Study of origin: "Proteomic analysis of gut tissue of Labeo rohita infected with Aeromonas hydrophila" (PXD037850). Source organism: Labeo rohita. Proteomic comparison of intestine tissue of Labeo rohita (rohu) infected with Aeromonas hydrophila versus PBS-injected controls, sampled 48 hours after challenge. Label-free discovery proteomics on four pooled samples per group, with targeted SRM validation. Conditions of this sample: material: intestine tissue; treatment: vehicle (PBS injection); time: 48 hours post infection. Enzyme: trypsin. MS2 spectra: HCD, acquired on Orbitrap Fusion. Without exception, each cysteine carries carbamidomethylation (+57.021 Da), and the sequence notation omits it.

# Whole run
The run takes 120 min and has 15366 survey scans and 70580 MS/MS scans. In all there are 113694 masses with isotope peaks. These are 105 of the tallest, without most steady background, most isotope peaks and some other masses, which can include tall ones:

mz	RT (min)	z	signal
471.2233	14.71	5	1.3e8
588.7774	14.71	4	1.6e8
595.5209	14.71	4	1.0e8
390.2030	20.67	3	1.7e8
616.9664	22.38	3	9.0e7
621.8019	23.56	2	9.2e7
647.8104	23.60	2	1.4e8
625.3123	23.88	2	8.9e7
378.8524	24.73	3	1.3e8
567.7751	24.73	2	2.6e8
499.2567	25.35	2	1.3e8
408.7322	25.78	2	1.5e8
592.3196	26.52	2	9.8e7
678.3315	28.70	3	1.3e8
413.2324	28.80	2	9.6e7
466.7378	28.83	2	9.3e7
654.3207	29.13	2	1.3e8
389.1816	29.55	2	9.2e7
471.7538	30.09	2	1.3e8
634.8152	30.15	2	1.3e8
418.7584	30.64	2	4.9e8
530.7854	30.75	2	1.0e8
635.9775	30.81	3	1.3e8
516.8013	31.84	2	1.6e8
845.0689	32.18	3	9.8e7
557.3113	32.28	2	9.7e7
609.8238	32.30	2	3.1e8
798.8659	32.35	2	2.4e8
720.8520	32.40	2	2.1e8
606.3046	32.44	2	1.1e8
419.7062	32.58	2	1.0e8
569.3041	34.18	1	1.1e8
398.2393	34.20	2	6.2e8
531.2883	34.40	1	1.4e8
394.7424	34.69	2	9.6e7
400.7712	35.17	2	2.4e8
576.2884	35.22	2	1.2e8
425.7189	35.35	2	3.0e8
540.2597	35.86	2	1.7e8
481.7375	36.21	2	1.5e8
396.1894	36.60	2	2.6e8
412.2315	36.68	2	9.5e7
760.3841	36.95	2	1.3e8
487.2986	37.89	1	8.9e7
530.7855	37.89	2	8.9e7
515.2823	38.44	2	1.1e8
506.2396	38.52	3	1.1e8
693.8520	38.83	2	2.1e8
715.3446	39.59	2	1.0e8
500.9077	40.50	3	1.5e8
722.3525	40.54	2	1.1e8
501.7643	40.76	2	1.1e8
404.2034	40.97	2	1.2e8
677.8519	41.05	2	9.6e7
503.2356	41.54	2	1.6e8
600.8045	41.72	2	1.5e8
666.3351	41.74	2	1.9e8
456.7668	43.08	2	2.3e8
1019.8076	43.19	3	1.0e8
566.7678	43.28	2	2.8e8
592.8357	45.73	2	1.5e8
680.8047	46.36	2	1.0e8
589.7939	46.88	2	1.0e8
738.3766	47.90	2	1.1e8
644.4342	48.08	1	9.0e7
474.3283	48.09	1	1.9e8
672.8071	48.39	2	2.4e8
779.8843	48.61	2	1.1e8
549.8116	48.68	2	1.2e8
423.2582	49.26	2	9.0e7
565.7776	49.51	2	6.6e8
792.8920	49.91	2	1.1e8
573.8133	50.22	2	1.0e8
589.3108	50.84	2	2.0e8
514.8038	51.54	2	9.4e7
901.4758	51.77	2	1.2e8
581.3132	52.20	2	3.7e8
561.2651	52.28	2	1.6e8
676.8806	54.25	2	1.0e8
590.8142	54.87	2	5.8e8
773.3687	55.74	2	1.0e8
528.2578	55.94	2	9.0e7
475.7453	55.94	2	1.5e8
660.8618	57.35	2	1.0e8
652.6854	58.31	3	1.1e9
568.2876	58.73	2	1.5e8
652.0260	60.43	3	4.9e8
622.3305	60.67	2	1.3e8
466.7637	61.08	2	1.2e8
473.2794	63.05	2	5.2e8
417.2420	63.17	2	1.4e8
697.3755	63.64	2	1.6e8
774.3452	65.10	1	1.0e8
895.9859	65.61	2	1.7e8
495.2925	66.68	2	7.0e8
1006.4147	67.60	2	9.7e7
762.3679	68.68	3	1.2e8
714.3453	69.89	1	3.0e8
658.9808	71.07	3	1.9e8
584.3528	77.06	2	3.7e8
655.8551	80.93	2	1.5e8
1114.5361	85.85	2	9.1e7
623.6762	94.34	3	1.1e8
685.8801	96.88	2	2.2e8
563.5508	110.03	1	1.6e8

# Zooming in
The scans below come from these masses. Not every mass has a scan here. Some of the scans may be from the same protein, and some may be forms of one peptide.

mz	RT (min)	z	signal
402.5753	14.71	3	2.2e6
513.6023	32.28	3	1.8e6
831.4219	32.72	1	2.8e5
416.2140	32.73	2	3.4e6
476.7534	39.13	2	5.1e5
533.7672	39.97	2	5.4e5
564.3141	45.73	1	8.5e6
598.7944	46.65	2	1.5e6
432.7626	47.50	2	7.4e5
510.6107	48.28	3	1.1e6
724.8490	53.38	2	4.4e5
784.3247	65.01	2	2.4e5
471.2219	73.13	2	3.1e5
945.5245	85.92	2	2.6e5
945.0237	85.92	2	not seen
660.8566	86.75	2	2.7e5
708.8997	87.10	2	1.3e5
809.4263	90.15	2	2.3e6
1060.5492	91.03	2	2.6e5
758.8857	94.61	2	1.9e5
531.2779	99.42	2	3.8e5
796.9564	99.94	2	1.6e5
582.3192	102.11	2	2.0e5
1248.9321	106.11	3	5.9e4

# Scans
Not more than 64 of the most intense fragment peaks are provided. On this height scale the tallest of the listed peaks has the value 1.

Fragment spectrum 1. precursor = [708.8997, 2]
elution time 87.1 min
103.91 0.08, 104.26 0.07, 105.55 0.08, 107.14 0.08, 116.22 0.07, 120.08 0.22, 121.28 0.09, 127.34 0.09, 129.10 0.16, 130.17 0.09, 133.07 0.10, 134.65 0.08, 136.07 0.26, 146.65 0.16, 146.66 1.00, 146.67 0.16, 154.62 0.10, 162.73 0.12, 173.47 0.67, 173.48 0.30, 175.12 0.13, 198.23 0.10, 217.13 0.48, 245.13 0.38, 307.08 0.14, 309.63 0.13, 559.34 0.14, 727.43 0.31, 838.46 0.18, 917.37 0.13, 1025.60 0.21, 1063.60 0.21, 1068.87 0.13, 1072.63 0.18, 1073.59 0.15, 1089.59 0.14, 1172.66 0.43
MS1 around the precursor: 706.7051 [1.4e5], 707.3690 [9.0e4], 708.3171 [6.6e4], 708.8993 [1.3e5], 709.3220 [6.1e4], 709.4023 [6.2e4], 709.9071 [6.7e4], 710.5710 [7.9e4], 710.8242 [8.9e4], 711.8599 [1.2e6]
Peptide matches: unassigned

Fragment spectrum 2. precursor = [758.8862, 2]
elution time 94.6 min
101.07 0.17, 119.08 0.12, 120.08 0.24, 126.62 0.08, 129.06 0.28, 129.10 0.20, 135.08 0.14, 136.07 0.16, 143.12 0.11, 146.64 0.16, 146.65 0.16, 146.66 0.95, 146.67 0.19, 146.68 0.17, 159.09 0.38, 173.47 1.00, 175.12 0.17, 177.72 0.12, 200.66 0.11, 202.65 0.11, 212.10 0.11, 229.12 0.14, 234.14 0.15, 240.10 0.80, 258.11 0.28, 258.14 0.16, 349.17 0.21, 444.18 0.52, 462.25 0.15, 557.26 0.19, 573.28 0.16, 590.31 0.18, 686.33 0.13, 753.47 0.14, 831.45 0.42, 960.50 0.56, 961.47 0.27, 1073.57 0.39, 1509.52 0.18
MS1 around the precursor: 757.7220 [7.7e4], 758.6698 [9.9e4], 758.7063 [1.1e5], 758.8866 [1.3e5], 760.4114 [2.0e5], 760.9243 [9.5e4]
Peptide matches:
- (ac)-SQWLELQQLDSK (confident, 99%)
Protein: Signal transducer and activator of transcription (H4Q32_000514, A0ABQ8LIU3)
Identified fragments:
mz,ion
234.14,y2
349.17,y3
462.25,y4
590.31,y5
831.45,y7
960.50,y8
1073.57,y9
258.11,b2
444.18,b3
557.26,b4
129.10,y1-H2O
573.28,y5-NH3
240.10,b2-H2O
229.12,internal LD
101.07,immonium Q
159.09,immonium W

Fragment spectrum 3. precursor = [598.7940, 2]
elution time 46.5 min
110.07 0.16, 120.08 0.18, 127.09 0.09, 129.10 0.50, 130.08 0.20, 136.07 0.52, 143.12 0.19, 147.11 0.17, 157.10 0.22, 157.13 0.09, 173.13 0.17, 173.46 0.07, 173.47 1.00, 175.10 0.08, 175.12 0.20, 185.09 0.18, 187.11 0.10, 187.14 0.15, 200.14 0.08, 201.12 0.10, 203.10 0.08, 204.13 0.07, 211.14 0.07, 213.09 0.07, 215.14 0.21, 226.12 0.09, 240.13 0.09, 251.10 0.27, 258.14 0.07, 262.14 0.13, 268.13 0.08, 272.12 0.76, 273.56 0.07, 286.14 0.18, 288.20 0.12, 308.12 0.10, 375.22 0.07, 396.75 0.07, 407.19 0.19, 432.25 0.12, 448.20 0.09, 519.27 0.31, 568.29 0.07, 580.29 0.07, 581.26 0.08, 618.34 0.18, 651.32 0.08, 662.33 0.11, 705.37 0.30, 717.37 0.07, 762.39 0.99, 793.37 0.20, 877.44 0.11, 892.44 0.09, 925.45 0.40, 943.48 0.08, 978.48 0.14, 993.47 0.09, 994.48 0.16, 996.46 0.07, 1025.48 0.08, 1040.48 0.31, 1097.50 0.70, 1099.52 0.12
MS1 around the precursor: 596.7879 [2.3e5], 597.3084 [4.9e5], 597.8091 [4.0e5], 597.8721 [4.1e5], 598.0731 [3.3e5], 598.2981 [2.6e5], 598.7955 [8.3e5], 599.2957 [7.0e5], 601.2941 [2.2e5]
Peptide matches:
- VGDYGSVSGLDK (confident, 99%)
Protein: cathepsin X (H4Q32_012461, A0ABQ8MLX7)
Identified fragments:
mz,ion
147.11,y1
262.14,y2
375.22,y3
432.25,y4
519.27,y5
618.34,y6
705.37,y7
762.39,y8
925.45,y9
1040.48,y10
1097.50,y11
157.10,b2
272.12,b3
130.08,y1-NH3
129.10,a2
187.11,internal SV
286.14,internal GLD
308.12,internal YGS
407.19,internal YGSV
136.07,immonium Y

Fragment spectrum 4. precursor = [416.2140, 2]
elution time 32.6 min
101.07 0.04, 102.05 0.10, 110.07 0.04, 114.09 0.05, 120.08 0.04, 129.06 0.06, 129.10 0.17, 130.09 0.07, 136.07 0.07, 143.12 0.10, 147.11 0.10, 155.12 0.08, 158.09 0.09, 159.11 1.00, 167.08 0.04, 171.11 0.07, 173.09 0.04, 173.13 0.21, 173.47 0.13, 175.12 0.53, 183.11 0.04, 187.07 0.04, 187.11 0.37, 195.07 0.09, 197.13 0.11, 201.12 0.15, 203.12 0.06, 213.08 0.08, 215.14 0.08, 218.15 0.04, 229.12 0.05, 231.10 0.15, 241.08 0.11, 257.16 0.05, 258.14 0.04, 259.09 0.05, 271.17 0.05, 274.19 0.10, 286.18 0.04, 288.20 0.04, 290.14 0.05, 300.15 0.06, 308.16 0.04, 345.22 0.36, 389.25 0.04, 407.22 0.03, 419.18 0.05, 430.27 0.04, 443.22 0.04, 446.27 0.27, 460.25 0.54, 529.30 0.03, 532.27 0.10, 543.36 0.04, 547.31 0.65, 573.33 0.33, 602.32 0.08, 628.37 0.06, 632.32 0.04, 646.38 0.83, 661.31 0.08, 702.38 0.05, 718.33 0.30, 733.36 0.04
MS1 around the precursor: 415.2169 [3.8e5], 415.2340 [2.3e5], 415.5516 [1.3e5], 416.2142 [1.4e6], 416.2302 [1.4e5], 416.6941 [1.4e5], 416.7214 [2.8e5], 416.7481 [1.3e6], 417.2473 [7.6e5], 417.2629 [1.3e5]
Peptide matches:
- LGELEDR (probable, 90%)
- EELDAVR (unlikely, 5%)
Protein: Vesicle-associated membrane protein 5 (H4Q32_002998, A0ABQ8MPI7)
Identified fragments under the best match:
mz,ion
175.12,y1
290.14,y2
419.18,y3
532.27,y4
661.31,y5
718.33,y6
171.11,b2
300.15,b3
158.09,y1-NH3
143.12,a2
102.05,immonium E
Likely also present: SVVTGTIR/2 at m/z 416.75, with b2 187.11, b3 286.18, y2 288.20, y3 389.25, y4 446.27, y5 547.31, y6 646.38

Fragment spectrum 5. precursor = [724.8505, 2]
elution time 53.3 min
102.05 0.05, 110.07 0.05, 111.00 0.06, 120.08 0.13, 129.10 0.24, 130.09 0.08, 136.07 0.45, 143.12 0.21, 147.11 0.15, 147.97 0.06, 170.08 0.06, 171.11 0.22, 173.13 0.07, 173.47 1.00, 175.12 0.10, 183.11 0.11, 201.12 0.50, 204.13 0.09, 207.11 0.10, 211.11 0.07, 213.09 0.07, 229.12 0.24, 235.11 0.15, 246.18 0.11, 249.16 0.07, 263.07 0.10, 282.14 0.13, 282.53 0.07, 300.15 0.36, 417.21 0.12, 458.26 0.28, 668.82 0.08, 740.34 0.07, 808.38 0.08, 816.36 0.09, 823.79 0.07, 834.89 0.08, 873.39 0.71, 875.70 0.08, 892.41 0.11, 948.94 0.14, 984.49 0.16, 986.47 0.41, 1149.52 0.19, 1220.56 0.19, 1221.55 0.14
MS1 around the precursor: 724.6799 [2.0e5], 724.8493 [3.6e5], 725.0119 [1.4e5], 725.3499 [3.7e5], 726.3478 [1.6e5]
Peptide matches:
- EVAYLGNDEPDVK (confident, 99%)
Protein: N-acylneuraminate cytidylyltransferase (ROHU_025639, A0A498MM16)
Identified fragments:
mz,ion
147.11,y1
246.18,y2
458.26,y4
816.36,y7
873.39,y8
986.47,y9
1149.52,y10
1220.56,y11
229.12,b2
300.15,b3
129.10,y1-H2O
130.09,y1-NH3
211.11,b2-H2O
282.14,b3-H2O
102.05,a1
201.12,a2
143.12,internal VA-CO
171.11,internal VA
207.11,internal AY-CO
213.09,internal PD
235.11,internal AY
136.07,immonium Y

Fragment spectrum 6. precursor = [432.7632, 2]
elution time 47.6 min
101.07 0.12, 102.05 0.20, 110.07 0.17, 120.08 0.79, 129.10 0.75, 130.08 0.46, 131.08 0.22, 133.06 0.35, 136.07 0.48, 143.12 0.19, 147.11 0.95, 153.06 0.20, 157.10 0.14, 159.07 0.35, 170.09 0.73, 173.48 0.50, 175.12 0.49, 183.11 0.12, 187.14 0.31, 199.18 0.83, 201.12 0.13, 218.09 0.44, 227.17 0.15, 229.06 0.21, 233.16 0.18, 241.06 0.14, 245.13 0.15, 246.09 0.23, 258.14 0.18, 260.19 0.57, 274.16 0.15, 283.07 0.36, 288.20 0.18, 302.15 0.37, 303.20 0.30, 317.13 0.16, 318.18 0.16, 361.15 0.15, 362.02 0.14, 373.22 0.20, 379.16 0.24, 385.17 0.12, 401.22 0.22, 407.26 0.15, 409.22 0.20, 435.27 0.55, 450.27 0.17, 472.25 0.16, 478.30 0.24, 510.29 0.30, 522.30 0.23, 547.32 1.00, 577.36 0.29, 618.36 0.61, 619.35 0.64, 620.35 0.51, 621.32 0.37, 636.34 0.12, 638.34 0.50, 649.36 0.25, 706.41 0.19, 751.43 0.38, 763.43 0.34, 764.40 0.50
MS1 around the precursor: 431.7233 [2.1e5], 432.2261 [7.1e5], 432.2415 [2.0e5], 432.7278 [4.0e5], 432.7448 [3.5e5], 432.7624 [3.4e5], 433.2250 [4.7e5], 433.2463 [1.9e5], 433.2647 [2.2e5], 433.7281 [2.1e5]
Peptide matches:
- LLQSYIK (probable, 95%)
Protein: Cell growth regulator with EF hand domain protein 1 (H4Q32_011198, A0ABQ8LV09)
Identified fragments:
mz,ion
147.11,y1
260.19,y2
510.29,y4
638.34,y5
751.43,y6
227.17,b2
129.10,y1-H2O
130.08,y1-NH3
621.32,y5-NH3
199.18,a2
361.15,internal QSY-H2O
379.16,internal QSY
101.07,immonium Q
136.07,immonium Y
Likely also present: NMAPFGVK/2 at m/z 432.23, with b2 246.09, y3 303.20, b3 317.13, y4 450.27, y5 547.32, y6 618.36

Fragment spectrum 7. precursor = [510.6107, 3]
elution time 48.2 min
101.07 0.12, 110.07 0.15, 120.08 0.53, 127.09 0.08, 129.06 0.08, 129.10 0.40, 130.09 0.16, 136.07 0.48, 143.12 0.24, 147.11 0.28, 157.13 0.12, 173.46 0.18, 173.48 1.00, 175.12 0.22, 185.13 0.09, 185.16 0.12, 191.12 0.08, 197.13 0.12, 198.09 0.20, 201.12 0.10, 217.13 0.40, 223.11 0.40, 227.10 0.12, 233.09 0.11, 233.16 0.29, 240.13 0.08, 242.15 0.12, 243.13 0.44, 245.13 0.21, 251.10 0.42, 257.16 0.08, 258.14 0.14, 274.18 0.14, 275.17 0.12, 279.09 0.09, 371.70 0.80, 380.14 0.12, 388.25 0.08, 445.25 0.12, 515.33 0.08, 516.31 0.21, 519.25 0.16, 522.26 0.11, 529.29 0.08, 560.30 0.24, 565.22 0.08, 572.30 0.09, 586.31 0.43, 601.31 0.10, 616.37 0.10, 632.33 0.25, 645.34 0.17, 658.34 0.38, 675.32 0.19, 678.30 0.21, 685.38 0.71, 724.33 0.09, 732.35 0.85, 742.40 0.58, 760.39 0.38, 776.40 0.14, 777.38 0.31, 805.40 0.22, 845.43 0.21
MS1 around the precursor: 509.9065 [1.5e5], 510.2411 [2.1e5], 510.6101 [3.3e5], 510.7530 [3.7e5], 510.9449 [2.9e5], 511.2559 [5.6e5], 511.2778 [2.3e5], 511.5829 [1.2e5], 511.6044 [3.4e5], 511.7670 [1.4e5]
Peptide matches:
- KSEAIGVLGDGDLQK (confident, 99%)
Protein: Hsc70-interacting (ROHU_015986, A0A498NMR0)
Identified fragments:
mz,ion
147.11,y1
275.17,y2
388.25,y3
560.30,y5
675.32,y6
732.35,y7
845.43,y8
529.29,b5
586.31,b6
685.38,b7
129.10,y1-H2O
130.09,y1-NH3
257.16,y2-H2O
258.14,y2-NH3
242.15,internal AIG
101.07,immonium Q

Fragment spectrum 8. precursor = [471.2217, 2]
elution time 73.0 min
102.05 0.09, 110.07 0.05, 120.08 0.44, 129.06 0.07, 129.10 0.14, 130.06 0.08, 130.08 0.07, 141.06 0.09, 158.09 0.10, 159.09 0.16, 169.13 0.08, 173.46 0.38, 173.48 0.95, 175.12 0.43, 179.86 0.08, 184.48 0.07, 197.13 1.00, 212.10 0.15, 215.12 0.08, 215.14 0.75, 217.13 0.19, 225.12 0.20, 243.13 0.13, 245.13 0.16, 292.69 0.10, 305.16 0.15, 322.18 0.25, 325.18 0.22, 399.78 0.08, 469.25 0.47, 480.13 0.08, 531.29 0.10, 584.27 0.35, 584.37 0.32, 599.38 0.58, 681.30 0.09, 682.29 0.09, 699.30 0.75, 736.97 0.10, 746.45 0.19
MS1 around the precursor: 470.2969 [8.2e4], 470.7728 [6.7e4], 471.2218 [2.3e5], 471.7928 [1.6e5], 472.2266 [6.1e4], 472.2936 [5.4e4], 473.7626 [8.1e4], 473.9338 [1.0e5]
Peptide matches:
- ELDDFFR (confident, 99%)
Protein: Secretagogin (ROHU_017869, A0A498N7U2)
Identified fragments:
mz,ion
175.12,y1
322.18,y2
469.25,y3
584.27,y4
699.30,y5
243.13,b2
158.09,y1-NH3
305.16,y2-NH3
681.30,y5-H2O
225.12,b2-H2O
102.05,a1
215.14,a2
120.08,immonium F

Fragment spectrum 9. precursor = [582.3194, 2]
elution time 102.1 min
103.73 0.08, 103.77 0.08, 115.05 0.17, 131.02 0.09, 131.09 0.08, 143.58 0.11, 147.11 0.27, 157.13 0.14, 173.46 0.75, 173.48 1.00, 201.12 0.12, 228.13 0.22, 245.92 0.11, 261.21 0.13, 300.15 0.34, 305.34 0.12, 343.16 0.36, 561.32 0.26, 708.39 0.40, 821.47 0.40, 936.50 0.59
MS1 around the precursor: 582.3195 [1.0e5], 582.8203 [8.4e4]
Peptide matches:
- (carb)-ALDLFTEAIK (probable, 85%)
- something unlisted (unlikely, 15%)
Protein: Hsc70-interacting (ROHU_015986, A0A498NMR0)
Identified fragments:
mz,ion
147.11,y1
561.32,y5
708.39,y6
821.47,y7
936.50,y8
115.05,b1
228.13,b2
343.16,b3

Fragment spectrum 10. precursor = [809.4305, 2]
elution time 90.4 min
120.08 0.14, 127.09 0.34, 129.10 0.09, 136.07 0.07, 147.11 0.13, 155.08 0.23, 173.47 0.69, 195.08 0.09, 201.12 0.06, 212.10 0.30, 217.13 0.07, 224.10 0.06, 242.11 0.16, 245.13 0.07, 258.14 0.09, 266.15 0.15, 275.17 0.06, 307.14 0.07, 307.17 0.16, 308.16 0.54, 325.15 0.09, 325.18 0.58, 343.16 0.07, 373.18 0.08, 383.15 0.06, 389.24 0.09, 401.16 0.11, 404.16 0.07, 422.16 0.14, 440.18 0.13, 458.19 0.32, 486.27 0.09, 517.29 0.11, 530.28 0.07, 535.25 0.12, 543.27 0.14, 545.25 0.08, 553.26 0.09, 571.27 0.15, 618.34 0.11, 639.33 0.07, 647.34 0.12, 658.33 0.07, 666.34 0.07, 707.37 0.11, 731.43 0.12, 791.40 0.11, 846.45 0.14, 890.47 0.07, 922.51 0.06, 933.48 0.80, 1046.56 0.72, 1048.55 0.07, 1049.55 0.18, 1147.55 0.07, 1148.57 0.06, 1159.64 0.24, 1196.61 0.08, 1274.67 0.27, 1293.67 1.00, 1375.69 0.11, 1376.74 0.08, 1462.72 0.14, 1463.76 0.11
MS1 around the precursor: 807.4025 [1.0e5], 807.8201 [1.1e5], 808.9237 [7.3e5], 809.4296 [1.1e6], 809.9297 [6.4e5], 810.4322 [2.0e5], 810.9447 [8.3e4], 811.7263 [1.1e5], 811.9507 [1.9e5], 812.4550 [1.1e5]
Peptide matches:
- NPLPFGAITGFVEQK (probable, 90%)
Protein: C-C motif chemokine 20-like protein (ROHU_017344, A0A498NGH1)
Identified fragments:
mz,ion
147.11,y1
275.17,y2
707.37,y6
1049.55,y10
1196.61,y11
1293.67,y12
647.34,y12(2+)
212.10,b2
325.18,b3
129.10,y1-H2O
258.14,y2-NH3
195.08,b2-NH3
307.17,b3-H2O
308.16,b3-NH3
373.18,internal PFGA
486.27,internal PFGAI
120.08,immonium F

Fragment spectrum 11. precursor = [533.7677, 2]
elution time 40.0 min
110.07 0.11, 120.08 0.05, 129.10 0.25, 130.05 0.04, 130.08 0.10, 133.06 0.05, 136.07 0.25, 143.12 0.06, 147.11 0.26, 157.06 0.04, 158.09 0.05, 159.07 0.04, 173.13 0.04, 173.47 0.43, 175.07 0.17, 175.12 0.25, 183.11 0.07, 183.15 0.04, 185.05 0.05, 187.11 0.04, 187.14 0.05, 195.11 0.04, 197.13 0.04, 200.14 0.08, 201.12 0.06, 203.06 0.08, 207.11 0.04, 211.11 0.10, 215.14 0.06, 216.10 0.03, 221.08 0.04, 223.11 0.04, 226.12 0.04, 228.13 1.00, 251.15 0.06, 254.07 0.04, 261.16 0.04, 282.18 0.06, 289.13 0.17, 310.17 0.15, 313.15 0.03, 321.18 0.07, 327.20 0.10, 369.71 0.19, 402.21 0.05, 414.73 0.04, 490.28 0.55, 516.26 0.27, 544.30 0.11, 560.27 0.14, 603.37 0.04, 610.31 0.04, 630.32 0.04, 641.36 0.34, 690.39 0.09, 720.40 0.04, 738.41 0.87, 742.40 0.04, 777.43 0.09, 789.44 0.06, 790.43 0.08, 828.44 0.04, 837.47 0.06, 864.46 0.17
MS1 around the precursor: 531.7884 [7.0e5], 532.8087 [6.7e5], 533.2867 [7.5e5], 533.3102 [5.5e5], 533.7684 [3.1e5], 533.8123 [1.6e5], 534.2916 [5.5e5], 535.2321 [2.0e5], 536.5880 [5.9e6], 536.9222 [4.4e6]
Peptide matches:
- DSSSSLETIK (probable, 90%)
Protein: N-acylneuraminate cytidylyltransferase (ROHU_025639, A0A498MM16)
Identified fragments:
mz,ion
147.11,y1
490.28,y4
603.37,y5
690.39,y6
777.43,y7
864.46,y8
203.06,b2
129.10,y1-H2O
130.08,y1-NH3
185.05,b2-H2O
175.07,a2

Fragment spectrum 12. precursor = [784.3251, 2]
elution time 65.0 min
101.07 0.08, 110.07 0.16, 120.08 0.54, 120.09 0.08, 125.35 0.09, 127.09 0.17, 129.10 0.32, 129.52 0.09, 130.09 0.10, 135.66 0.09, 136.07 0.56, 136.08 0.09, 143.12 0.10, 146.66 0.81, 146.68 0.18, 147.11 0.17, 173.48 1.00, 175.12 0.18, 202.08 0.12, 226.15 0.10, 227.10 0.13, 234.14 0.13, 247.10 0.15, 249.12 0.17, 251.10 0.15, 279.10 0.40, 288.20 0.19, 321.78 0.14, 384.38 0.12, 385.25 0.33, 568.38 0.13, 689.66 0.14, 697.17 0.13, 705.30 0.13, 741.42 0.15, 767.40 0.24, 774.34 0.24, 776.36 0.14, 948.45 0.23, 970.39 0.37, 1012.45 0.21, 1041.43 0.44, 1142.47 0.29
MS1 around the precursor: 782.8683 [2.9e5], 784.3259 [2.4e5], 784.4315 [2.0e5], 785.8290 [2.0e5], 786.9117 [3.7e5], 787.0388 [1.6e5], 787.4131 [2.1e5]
Peptide matches:
- YDFTASEEDFESK (confident, 99%)
Protein: Atypical kinase COQ8A, mitochondrial (H4Q32_015006, A0ABQ8LND7)
Identified fragments:
mz,ion
147.11,y1
234.14,y2
970.39,y8
1041.43,y9
1142.47,y10
279.10,b2
129.10,y1-H2O
130.09,y1-NH3
251.10,a2
120.08,immonium F
136.07,immonium Y

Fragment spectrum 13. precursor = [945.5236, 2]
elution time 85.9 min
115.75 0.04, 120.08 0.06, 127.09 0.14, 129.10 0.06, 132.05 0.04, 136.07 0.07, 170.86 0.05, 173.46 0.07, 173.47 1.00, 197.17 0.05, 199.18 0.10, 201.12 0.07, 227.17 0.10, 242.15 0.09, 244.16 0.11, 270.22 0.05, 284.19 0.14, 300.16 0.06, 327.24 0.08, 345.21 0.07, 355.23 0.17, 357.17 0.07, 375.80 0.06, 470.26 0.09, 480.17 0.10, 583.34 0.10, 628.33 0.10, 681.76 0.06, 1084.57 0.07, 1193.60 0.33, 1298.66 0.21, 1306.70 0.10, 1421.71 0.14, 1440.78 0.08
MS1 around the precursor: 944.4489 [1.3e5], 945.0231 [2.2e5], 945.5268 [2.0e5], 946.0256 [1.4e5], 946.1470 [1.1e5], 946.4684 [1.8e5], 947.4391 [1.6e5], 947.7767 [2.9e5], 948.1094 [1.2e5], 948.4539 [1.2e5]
Peptide matches:
- ILGALDLGGSSTQIAFTPK selected as M+1 (probable, 90%)
Protein: Ectonucleoside triphosphate diphosphohydrolase 8 (ROHU_013242, A0A498L617)
Identified fragments:
mz,ion
244.16,y2
345.21,y3
1193.60,y12
1306.70,y13
1421.71,y14
227.17,b2
284.19,b3
355.23,b4
583.34,b6
129.10,y1-H2O
199.18,a2
327.24,a4
242.15,internal LGA
357.17,internal GALD
120.08,immonium F

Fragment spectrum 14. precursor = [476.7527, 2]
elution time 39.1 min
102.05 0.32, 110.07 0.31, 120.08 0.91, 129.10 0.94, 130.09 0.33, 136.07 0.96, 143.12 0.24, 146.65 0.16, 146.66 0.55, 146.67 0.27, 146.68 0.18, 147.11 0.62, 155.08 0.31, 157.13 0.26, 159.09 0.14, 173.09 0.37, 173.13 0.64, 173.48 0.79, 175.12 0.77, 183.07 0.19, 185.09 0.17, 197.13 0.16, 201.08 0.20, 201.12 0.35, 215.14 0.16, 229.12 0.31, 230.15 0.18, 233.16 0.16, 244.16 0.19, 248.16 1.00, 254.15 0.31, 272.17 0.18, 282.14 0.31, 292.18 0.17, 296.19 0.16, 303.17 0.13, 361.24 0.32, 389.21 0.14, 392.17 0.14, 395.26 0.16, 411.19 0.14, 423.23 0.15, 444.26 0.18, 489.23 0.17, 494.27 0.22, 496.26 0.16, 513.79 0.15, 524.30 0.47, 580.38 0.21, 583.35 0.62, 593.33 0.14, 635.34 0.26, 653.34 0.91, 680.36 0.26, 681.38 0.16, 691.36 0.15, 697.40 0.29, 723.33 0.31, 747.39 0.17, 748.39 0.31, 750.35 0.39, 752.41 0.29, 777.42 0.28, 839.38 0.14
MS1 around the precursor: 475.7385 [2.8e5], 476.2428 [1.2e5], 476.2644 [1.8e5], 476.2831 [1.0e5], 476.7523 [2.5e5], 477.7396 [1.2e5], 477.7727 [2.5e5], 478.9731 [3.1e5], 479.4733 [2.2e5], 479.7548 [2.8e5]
Peptide matches:
- EAVEYITK (confident, 99%)
Protein: N-acylneuraminate cytidylyltransferase (ROHU_025639, A0A498MM16)
Identified fragments:
mz,ion
147.11,y1
248.16,y2
361.24,y3
524.30,y4
653.34,y5
752.41,y6
201.08,b2
129.10,y1-H2O
130.09,y1-NH3
230.15,y2-H2O
635.34,y5-H2O
183.07,b2-H2O
282.14,b3-H2O
102.05,a1
173.09,a2
392.17,internal VEY
136.07,immonium Y

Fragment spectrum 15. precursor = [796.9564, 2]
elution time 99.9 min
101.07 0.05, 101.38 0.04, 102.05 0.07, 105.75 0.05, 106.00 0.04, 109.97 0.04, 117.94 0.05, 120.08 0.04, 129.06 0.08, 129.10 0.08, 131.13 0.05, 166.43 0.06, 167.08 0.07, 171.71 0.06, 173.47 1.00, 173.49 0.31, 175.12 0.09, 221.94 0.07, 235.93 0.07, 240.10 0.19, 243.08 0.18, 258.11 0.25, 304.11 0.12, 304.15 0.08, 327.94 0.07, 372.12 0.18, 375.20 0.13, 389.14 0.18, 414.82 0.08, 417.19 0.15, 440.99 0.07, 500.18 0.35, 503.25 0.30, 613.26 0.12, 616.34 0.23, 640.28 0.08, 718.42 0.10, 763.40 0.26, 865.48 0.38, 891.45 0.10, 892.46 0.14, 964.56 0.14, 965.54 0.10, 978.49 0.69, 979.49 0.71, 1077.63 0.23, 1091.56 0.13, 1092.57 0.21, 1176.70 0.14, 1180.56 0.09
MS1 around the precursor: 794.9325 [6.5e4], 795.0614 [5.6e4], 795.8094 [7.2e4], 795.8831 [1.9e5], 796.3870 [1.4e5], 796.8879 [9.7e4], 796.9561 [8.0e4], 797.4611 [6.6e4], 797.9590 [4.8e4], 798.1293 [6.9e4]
Peptide matches:
- TSDIVLVFFPIVSR (confident, 99%)
Protein: Uncharacterized protein (ROHU_034504, A0A498L471)
Identified fragments:
mz,ion
175.12,y1
718.42,y6
865.48,y7
964.56,y8
1077.63,y9
1176.70,y10
304.11,b3
417.19,b4
120.08,immonium F

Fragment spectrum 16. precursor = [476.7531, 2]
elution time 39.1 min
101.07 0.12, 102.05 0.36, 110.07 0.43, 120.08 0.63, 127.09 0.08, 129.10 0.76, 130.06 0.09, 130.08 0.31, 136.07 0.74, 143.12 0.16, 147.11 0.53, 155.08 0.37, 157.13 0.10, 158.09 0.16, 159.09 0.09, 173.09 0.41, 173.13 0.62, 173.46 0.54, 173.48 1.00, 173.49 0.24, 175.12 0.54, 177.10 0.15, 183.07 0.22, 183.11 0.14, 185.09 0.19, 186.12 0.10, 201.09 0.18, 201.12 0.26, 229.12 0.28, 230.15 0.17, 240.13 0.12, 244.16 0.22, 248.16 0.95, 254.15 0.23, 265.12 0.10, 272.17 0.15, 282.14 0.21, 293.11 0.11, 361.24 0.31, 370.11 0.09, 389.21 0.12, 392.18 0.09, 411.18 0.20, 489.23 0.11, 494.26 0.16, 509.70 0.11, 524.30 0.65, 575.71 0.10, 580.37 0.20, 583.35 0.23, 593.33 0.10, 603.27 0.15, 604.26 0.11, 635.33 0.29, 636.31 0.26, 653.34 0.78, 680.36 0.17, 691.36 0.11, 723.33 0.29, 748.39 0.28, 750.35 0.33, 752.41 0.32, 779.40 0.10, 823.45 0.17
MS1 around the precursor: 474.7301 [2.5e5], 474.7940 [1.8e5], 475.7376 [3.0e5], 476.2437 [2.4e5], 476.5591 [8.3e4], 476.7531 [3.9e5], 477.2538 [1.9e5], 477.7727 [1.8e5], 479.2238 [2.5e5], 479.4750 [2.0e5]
Same precursor as scan 14 and at about the same time. The peaks in common include scan 14's b2, y1, y2, y3, y4, y5 and y6.
Peptide matches:
- EAVEYITK (confident, 99%)
Protein: N-acylneuraminate cytidylyltransferase (ROHU_025639, A0A498MM16)
Identified fragments:
mz,ion
147.11,y1
248.16,y2
361.24,y3
524.30,y4
653.34,y5
752.41,y6
823.45,y7
201.09,b2
129.10,y1-H2O
130.08,y1-NH3
230.15,y2-H2O
635.33,y5-H2O
183.07,b2-H2O
282.14,b3-H2O
411.18,b4-H2O
102.05,a1
173.09,a2
392.18,internal VEY
136.07,immonium Y

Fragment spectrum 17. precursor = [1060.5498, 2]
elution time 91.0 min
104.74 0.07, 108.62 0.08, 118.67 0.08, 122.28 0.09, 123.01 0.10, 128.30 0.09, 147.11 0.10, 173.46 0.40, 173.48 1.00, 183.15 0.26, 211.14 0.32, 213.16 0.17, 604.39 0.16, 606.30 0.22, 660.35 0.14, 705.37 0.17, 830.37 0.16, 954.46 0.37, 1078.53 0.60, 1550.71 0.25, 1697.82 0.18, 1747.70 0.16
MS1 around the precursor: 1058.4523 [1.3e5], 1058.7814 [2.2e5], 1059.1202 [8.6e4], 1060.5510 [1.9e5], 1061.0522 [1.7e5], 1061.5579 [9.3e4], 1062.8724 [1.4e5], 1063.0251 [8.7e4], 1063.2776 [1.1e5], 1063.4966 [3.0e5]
Peptide matches:
- VLPLFTNEQPFEVSVEGSK (probable, 90%)
Protein: Epithelial cell adhesion molecule-like protein (ROHU_021908, A0A498MSX6)
Identified fragments:
mz,ion
147.11,y1
606.30,y6
705.37,y7
1078.53,y10
1550.71,y14
954.46,y17(2+)
213.16,b2

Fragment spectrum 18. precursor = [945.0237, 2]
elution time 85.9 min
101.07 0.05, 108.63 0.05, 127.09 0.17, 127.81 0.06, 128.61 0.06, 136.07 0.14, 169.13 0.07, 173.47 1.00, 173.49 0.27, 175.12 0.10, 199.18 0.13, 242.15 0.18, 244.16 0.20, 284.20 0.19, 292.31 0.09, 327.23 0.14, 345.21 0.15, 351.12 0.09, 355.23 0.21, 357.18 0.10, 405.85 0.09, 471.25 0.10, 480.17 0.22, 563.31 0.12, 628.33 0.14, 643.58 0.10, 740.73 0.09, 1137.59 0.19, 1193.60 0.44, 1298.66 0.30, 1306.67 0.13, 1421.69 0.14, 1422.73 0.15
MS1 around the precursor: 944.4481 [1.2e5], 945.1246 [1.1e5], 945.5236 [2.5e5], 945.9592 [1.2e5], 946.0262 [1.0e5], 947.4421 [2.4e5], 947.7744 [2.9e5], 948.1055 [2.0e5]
Peptide matches:
- ILGALDLGGSSTQIAFTPK (probable, 90%)
Protein: Ectonucleoside triphosphate diphosphohydrolase 8 (ROHU_013242, A0A498L617)
Identified fragments:
mz,ion
244.16,y2
345.21,y3
563.31,y5
1193.60,y12
1306.67,y13
1421.69,y14
284.20,b3
355.23,b4
199.18,a2
327.23,a4
242.15,internal LGA
357.18,internal GALD
101.07,immonium Q

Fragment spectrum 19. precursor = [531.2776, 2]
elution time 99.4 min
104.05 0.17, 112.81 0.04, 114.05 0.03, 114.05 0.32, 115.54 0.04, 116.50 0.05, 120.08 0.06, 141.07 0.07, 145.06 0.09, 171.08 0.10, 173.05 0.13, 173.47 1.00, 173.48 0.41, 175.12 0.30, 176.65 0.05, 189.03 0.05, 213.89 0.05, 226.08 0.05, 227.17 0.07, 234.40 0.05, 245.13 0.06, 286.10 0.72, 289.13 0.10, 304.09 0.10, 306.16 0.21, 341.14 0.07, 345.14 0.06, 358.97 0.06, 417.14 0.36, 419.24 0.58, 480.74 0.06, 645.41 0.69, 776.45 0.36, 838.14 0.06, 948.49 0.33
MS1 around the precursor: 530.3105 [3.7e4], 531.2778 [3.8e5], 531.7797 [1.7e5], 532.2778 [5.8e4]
Peptide matches:
- (ac)-AGDMLLLMR (confident, 99%)
Protein: Atypical kinase COQ8A, mitochondrial (H4Q32_015006, A0ABQ8LND7)
Identified fragments:
mz,ion
175.12,y1
306.16,y2
419.24,y3
645.41,y5
776.45,y6
948.49,y8
114.05,b1
171.08,b2
286.10,b3
417.14,b4
289.13,y2-NH3
145.06,internal GD-CO
173.05,internal GD
227.17,internal LL
245.13,internal ML
304.09,internal GDM
104.05,immonium M

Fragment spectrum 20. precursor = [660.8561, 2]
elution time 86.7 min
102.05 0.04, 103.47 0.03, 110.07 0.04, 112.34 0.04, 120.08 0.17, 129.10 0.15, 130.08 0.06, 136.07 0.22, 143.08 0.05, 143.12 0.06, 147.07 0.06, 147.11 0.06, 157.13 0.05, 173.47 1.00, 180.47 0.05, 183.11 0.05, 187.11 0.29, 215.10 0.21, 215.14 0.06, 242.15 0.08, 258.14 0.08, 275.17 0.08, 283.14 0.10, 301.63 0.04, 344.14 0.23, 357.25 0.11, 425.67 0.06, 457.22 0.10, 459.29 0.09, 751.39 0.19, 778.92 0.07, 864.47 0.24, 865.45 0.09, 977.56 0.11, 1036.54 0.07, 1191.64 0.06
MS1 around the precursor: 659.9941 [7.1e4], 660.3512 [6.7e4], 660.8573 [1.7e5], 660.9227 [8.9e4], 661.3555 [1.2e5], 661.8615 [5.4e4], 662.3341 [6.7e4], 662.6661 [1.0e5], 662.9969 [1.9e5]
Peptide matches:
- DVELLYEALQK (confident, 99%)
Protein: Tumor necrosis factor alpha-induced 2-like protein (ROHU_032047, A0A498LI06)
Identified fragments:
mz,ion
147.11,y1
275.17,y2
459.29,y4
751.39,y6
864.47,y7
977.56,y8
215.10,b2
344.14,b3
457.22,b4
129.10,y1-H2O
130.08,y1-NH3
258.14,y2-NH3
187.11,a2
242.15,internal LQ
102.05,immonium E
136.07,immonium Y

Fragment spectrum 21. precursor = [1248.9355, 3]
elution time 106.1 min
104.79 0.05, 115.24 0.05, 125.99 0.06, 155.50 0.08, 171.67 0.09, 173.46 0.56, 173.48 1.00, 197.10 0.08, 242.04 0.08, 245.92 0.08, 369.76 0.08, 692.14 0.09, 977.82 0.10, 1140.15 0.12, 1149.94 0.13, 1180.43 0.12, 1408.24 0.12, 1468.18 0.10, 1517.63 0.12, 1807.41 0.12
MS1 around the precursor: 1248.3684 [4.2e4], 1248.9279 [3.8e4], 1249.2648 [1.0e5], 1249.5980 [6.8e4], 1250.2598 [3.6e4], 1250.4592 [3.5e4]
Peptide matches: no peptide assigned

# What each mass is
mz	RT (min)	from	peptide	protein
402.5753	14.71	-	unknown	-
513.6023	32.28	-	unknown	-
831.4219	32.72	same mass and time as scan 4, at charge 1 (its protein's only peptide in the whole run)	LGELEDR	Vesicle-associated membrane protein 5 (A0ABQ8MPI7) (rests on one peptide)
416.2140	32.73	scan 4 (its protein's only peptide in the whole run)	LGELEDR	Vesicle-associated membrane protein 5 (A0ABQ8MPI7) (rests on one peptide)
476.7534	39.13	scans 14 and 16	EAVEYITK	N-acylneuraminate cytidylyltransferase (A0A498MM16)
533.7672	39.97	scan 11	DSSSSLETIK	N-acylneuraminate cytidylyltransferase (A0A498MM16)
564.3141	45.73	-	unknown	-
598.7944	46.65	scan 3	VGDYGSVSGLDK	cathepsin X (A0ABQ8MLX7)
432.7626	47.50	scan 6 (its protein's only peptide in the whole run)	LLQSYIK	Cell growth regulator with EF hand domain protein 1 (A0ABQ8LV09) (rests on one peptide)
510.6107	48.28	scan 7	KSEAIGVLGDGDLQK	Hsc70-interacting (A0A498NMR0)
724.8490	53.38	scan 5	EVAYLGNDEPDVK	N-acylneuraminate cytidylyltransferase (A0A498MM16)
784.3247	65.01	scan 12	YDFTASEEDFESK	Atypical kinase COQ8A, mitochondrial (A0ABQ8LND7)
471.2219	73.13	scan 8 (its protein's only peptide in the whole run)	ELDDFFR	Secretagogin (A0A498N7U2) (rests on one peptide)
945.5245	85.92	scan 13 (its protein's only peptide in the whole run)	ILGALDLGGSSTQIAFTPK selected as M+1	Ectonucleoside triphosphate diphosphohydrolase 8 (A0A498L617) (rests on one peptide)
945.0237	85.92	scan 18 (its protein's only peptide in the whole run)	ILGALDLGGSSTQIAFTPK	Ectonucleoside triphosphate diphosphohydrolase 8 (A0A498L617) (rests on one peptide)
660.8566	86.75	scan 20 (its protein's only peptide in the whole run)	DVELLYEALQK	Tumor necrosis factor alpha-induced 2-like protein (A0A498LI06) (rests on one peptide)
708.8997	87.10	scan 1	unknown	-
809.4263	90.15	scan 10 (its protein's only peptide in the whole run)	NPLPFGAITGFVEQK	C-C motif chemokine 20-like protein (A0A498NGH1) (rests on one peptide)
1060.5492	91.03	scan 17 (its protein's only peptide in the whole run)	VLPLFTNEQPFEVSVEGSK	Epithelial cell adhesion molecule-like protein (A0A498MSX6) (rests on one peptide)
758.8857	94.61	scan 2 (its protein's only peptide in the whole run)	(ac)-SQWLELQQLDSK	Signal transducer and activator of transcription (A0ABQ8LIU3) (rests on one peptide)
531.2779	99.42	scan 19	(ac)-AGDMLLLMR	Atypical kinase COQ8A, mitochondrial (A0ABQ8LND7)
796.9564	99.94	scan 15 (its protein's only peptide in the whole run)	TSDIVLVFFPIVSR	Uncharacterized protein (A0A498L471) (rests on one peptide)
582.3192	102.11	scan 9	(carb)-ALDLFTEAIK	Hsc70-interacting (A0A498NMR0)
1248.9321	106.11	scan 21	unknown	-

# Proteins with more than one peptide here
- Scans 5, 11, 14 and 16: 3 peptides of N-acylneuraminate cytidylyltransferase (ROHU_025639, A0A498MM16). These scans cover residues 111-120, 149-156 and 362-374 of its 437 residues.
- Scans 7 and 9: 2 peptides of Hsc70-interacting (ROHU_015986, A0A498NMR0). These scans cover residues 106-130 of its 347 residues.
- Scans 12 and 19: 2 peptides of Atypical kinase COQ8A, mitochondrial (H4Q32_015006, A0ABQ8LND7). These scans cover residues 2-10 and 75-87 of its 655 residues.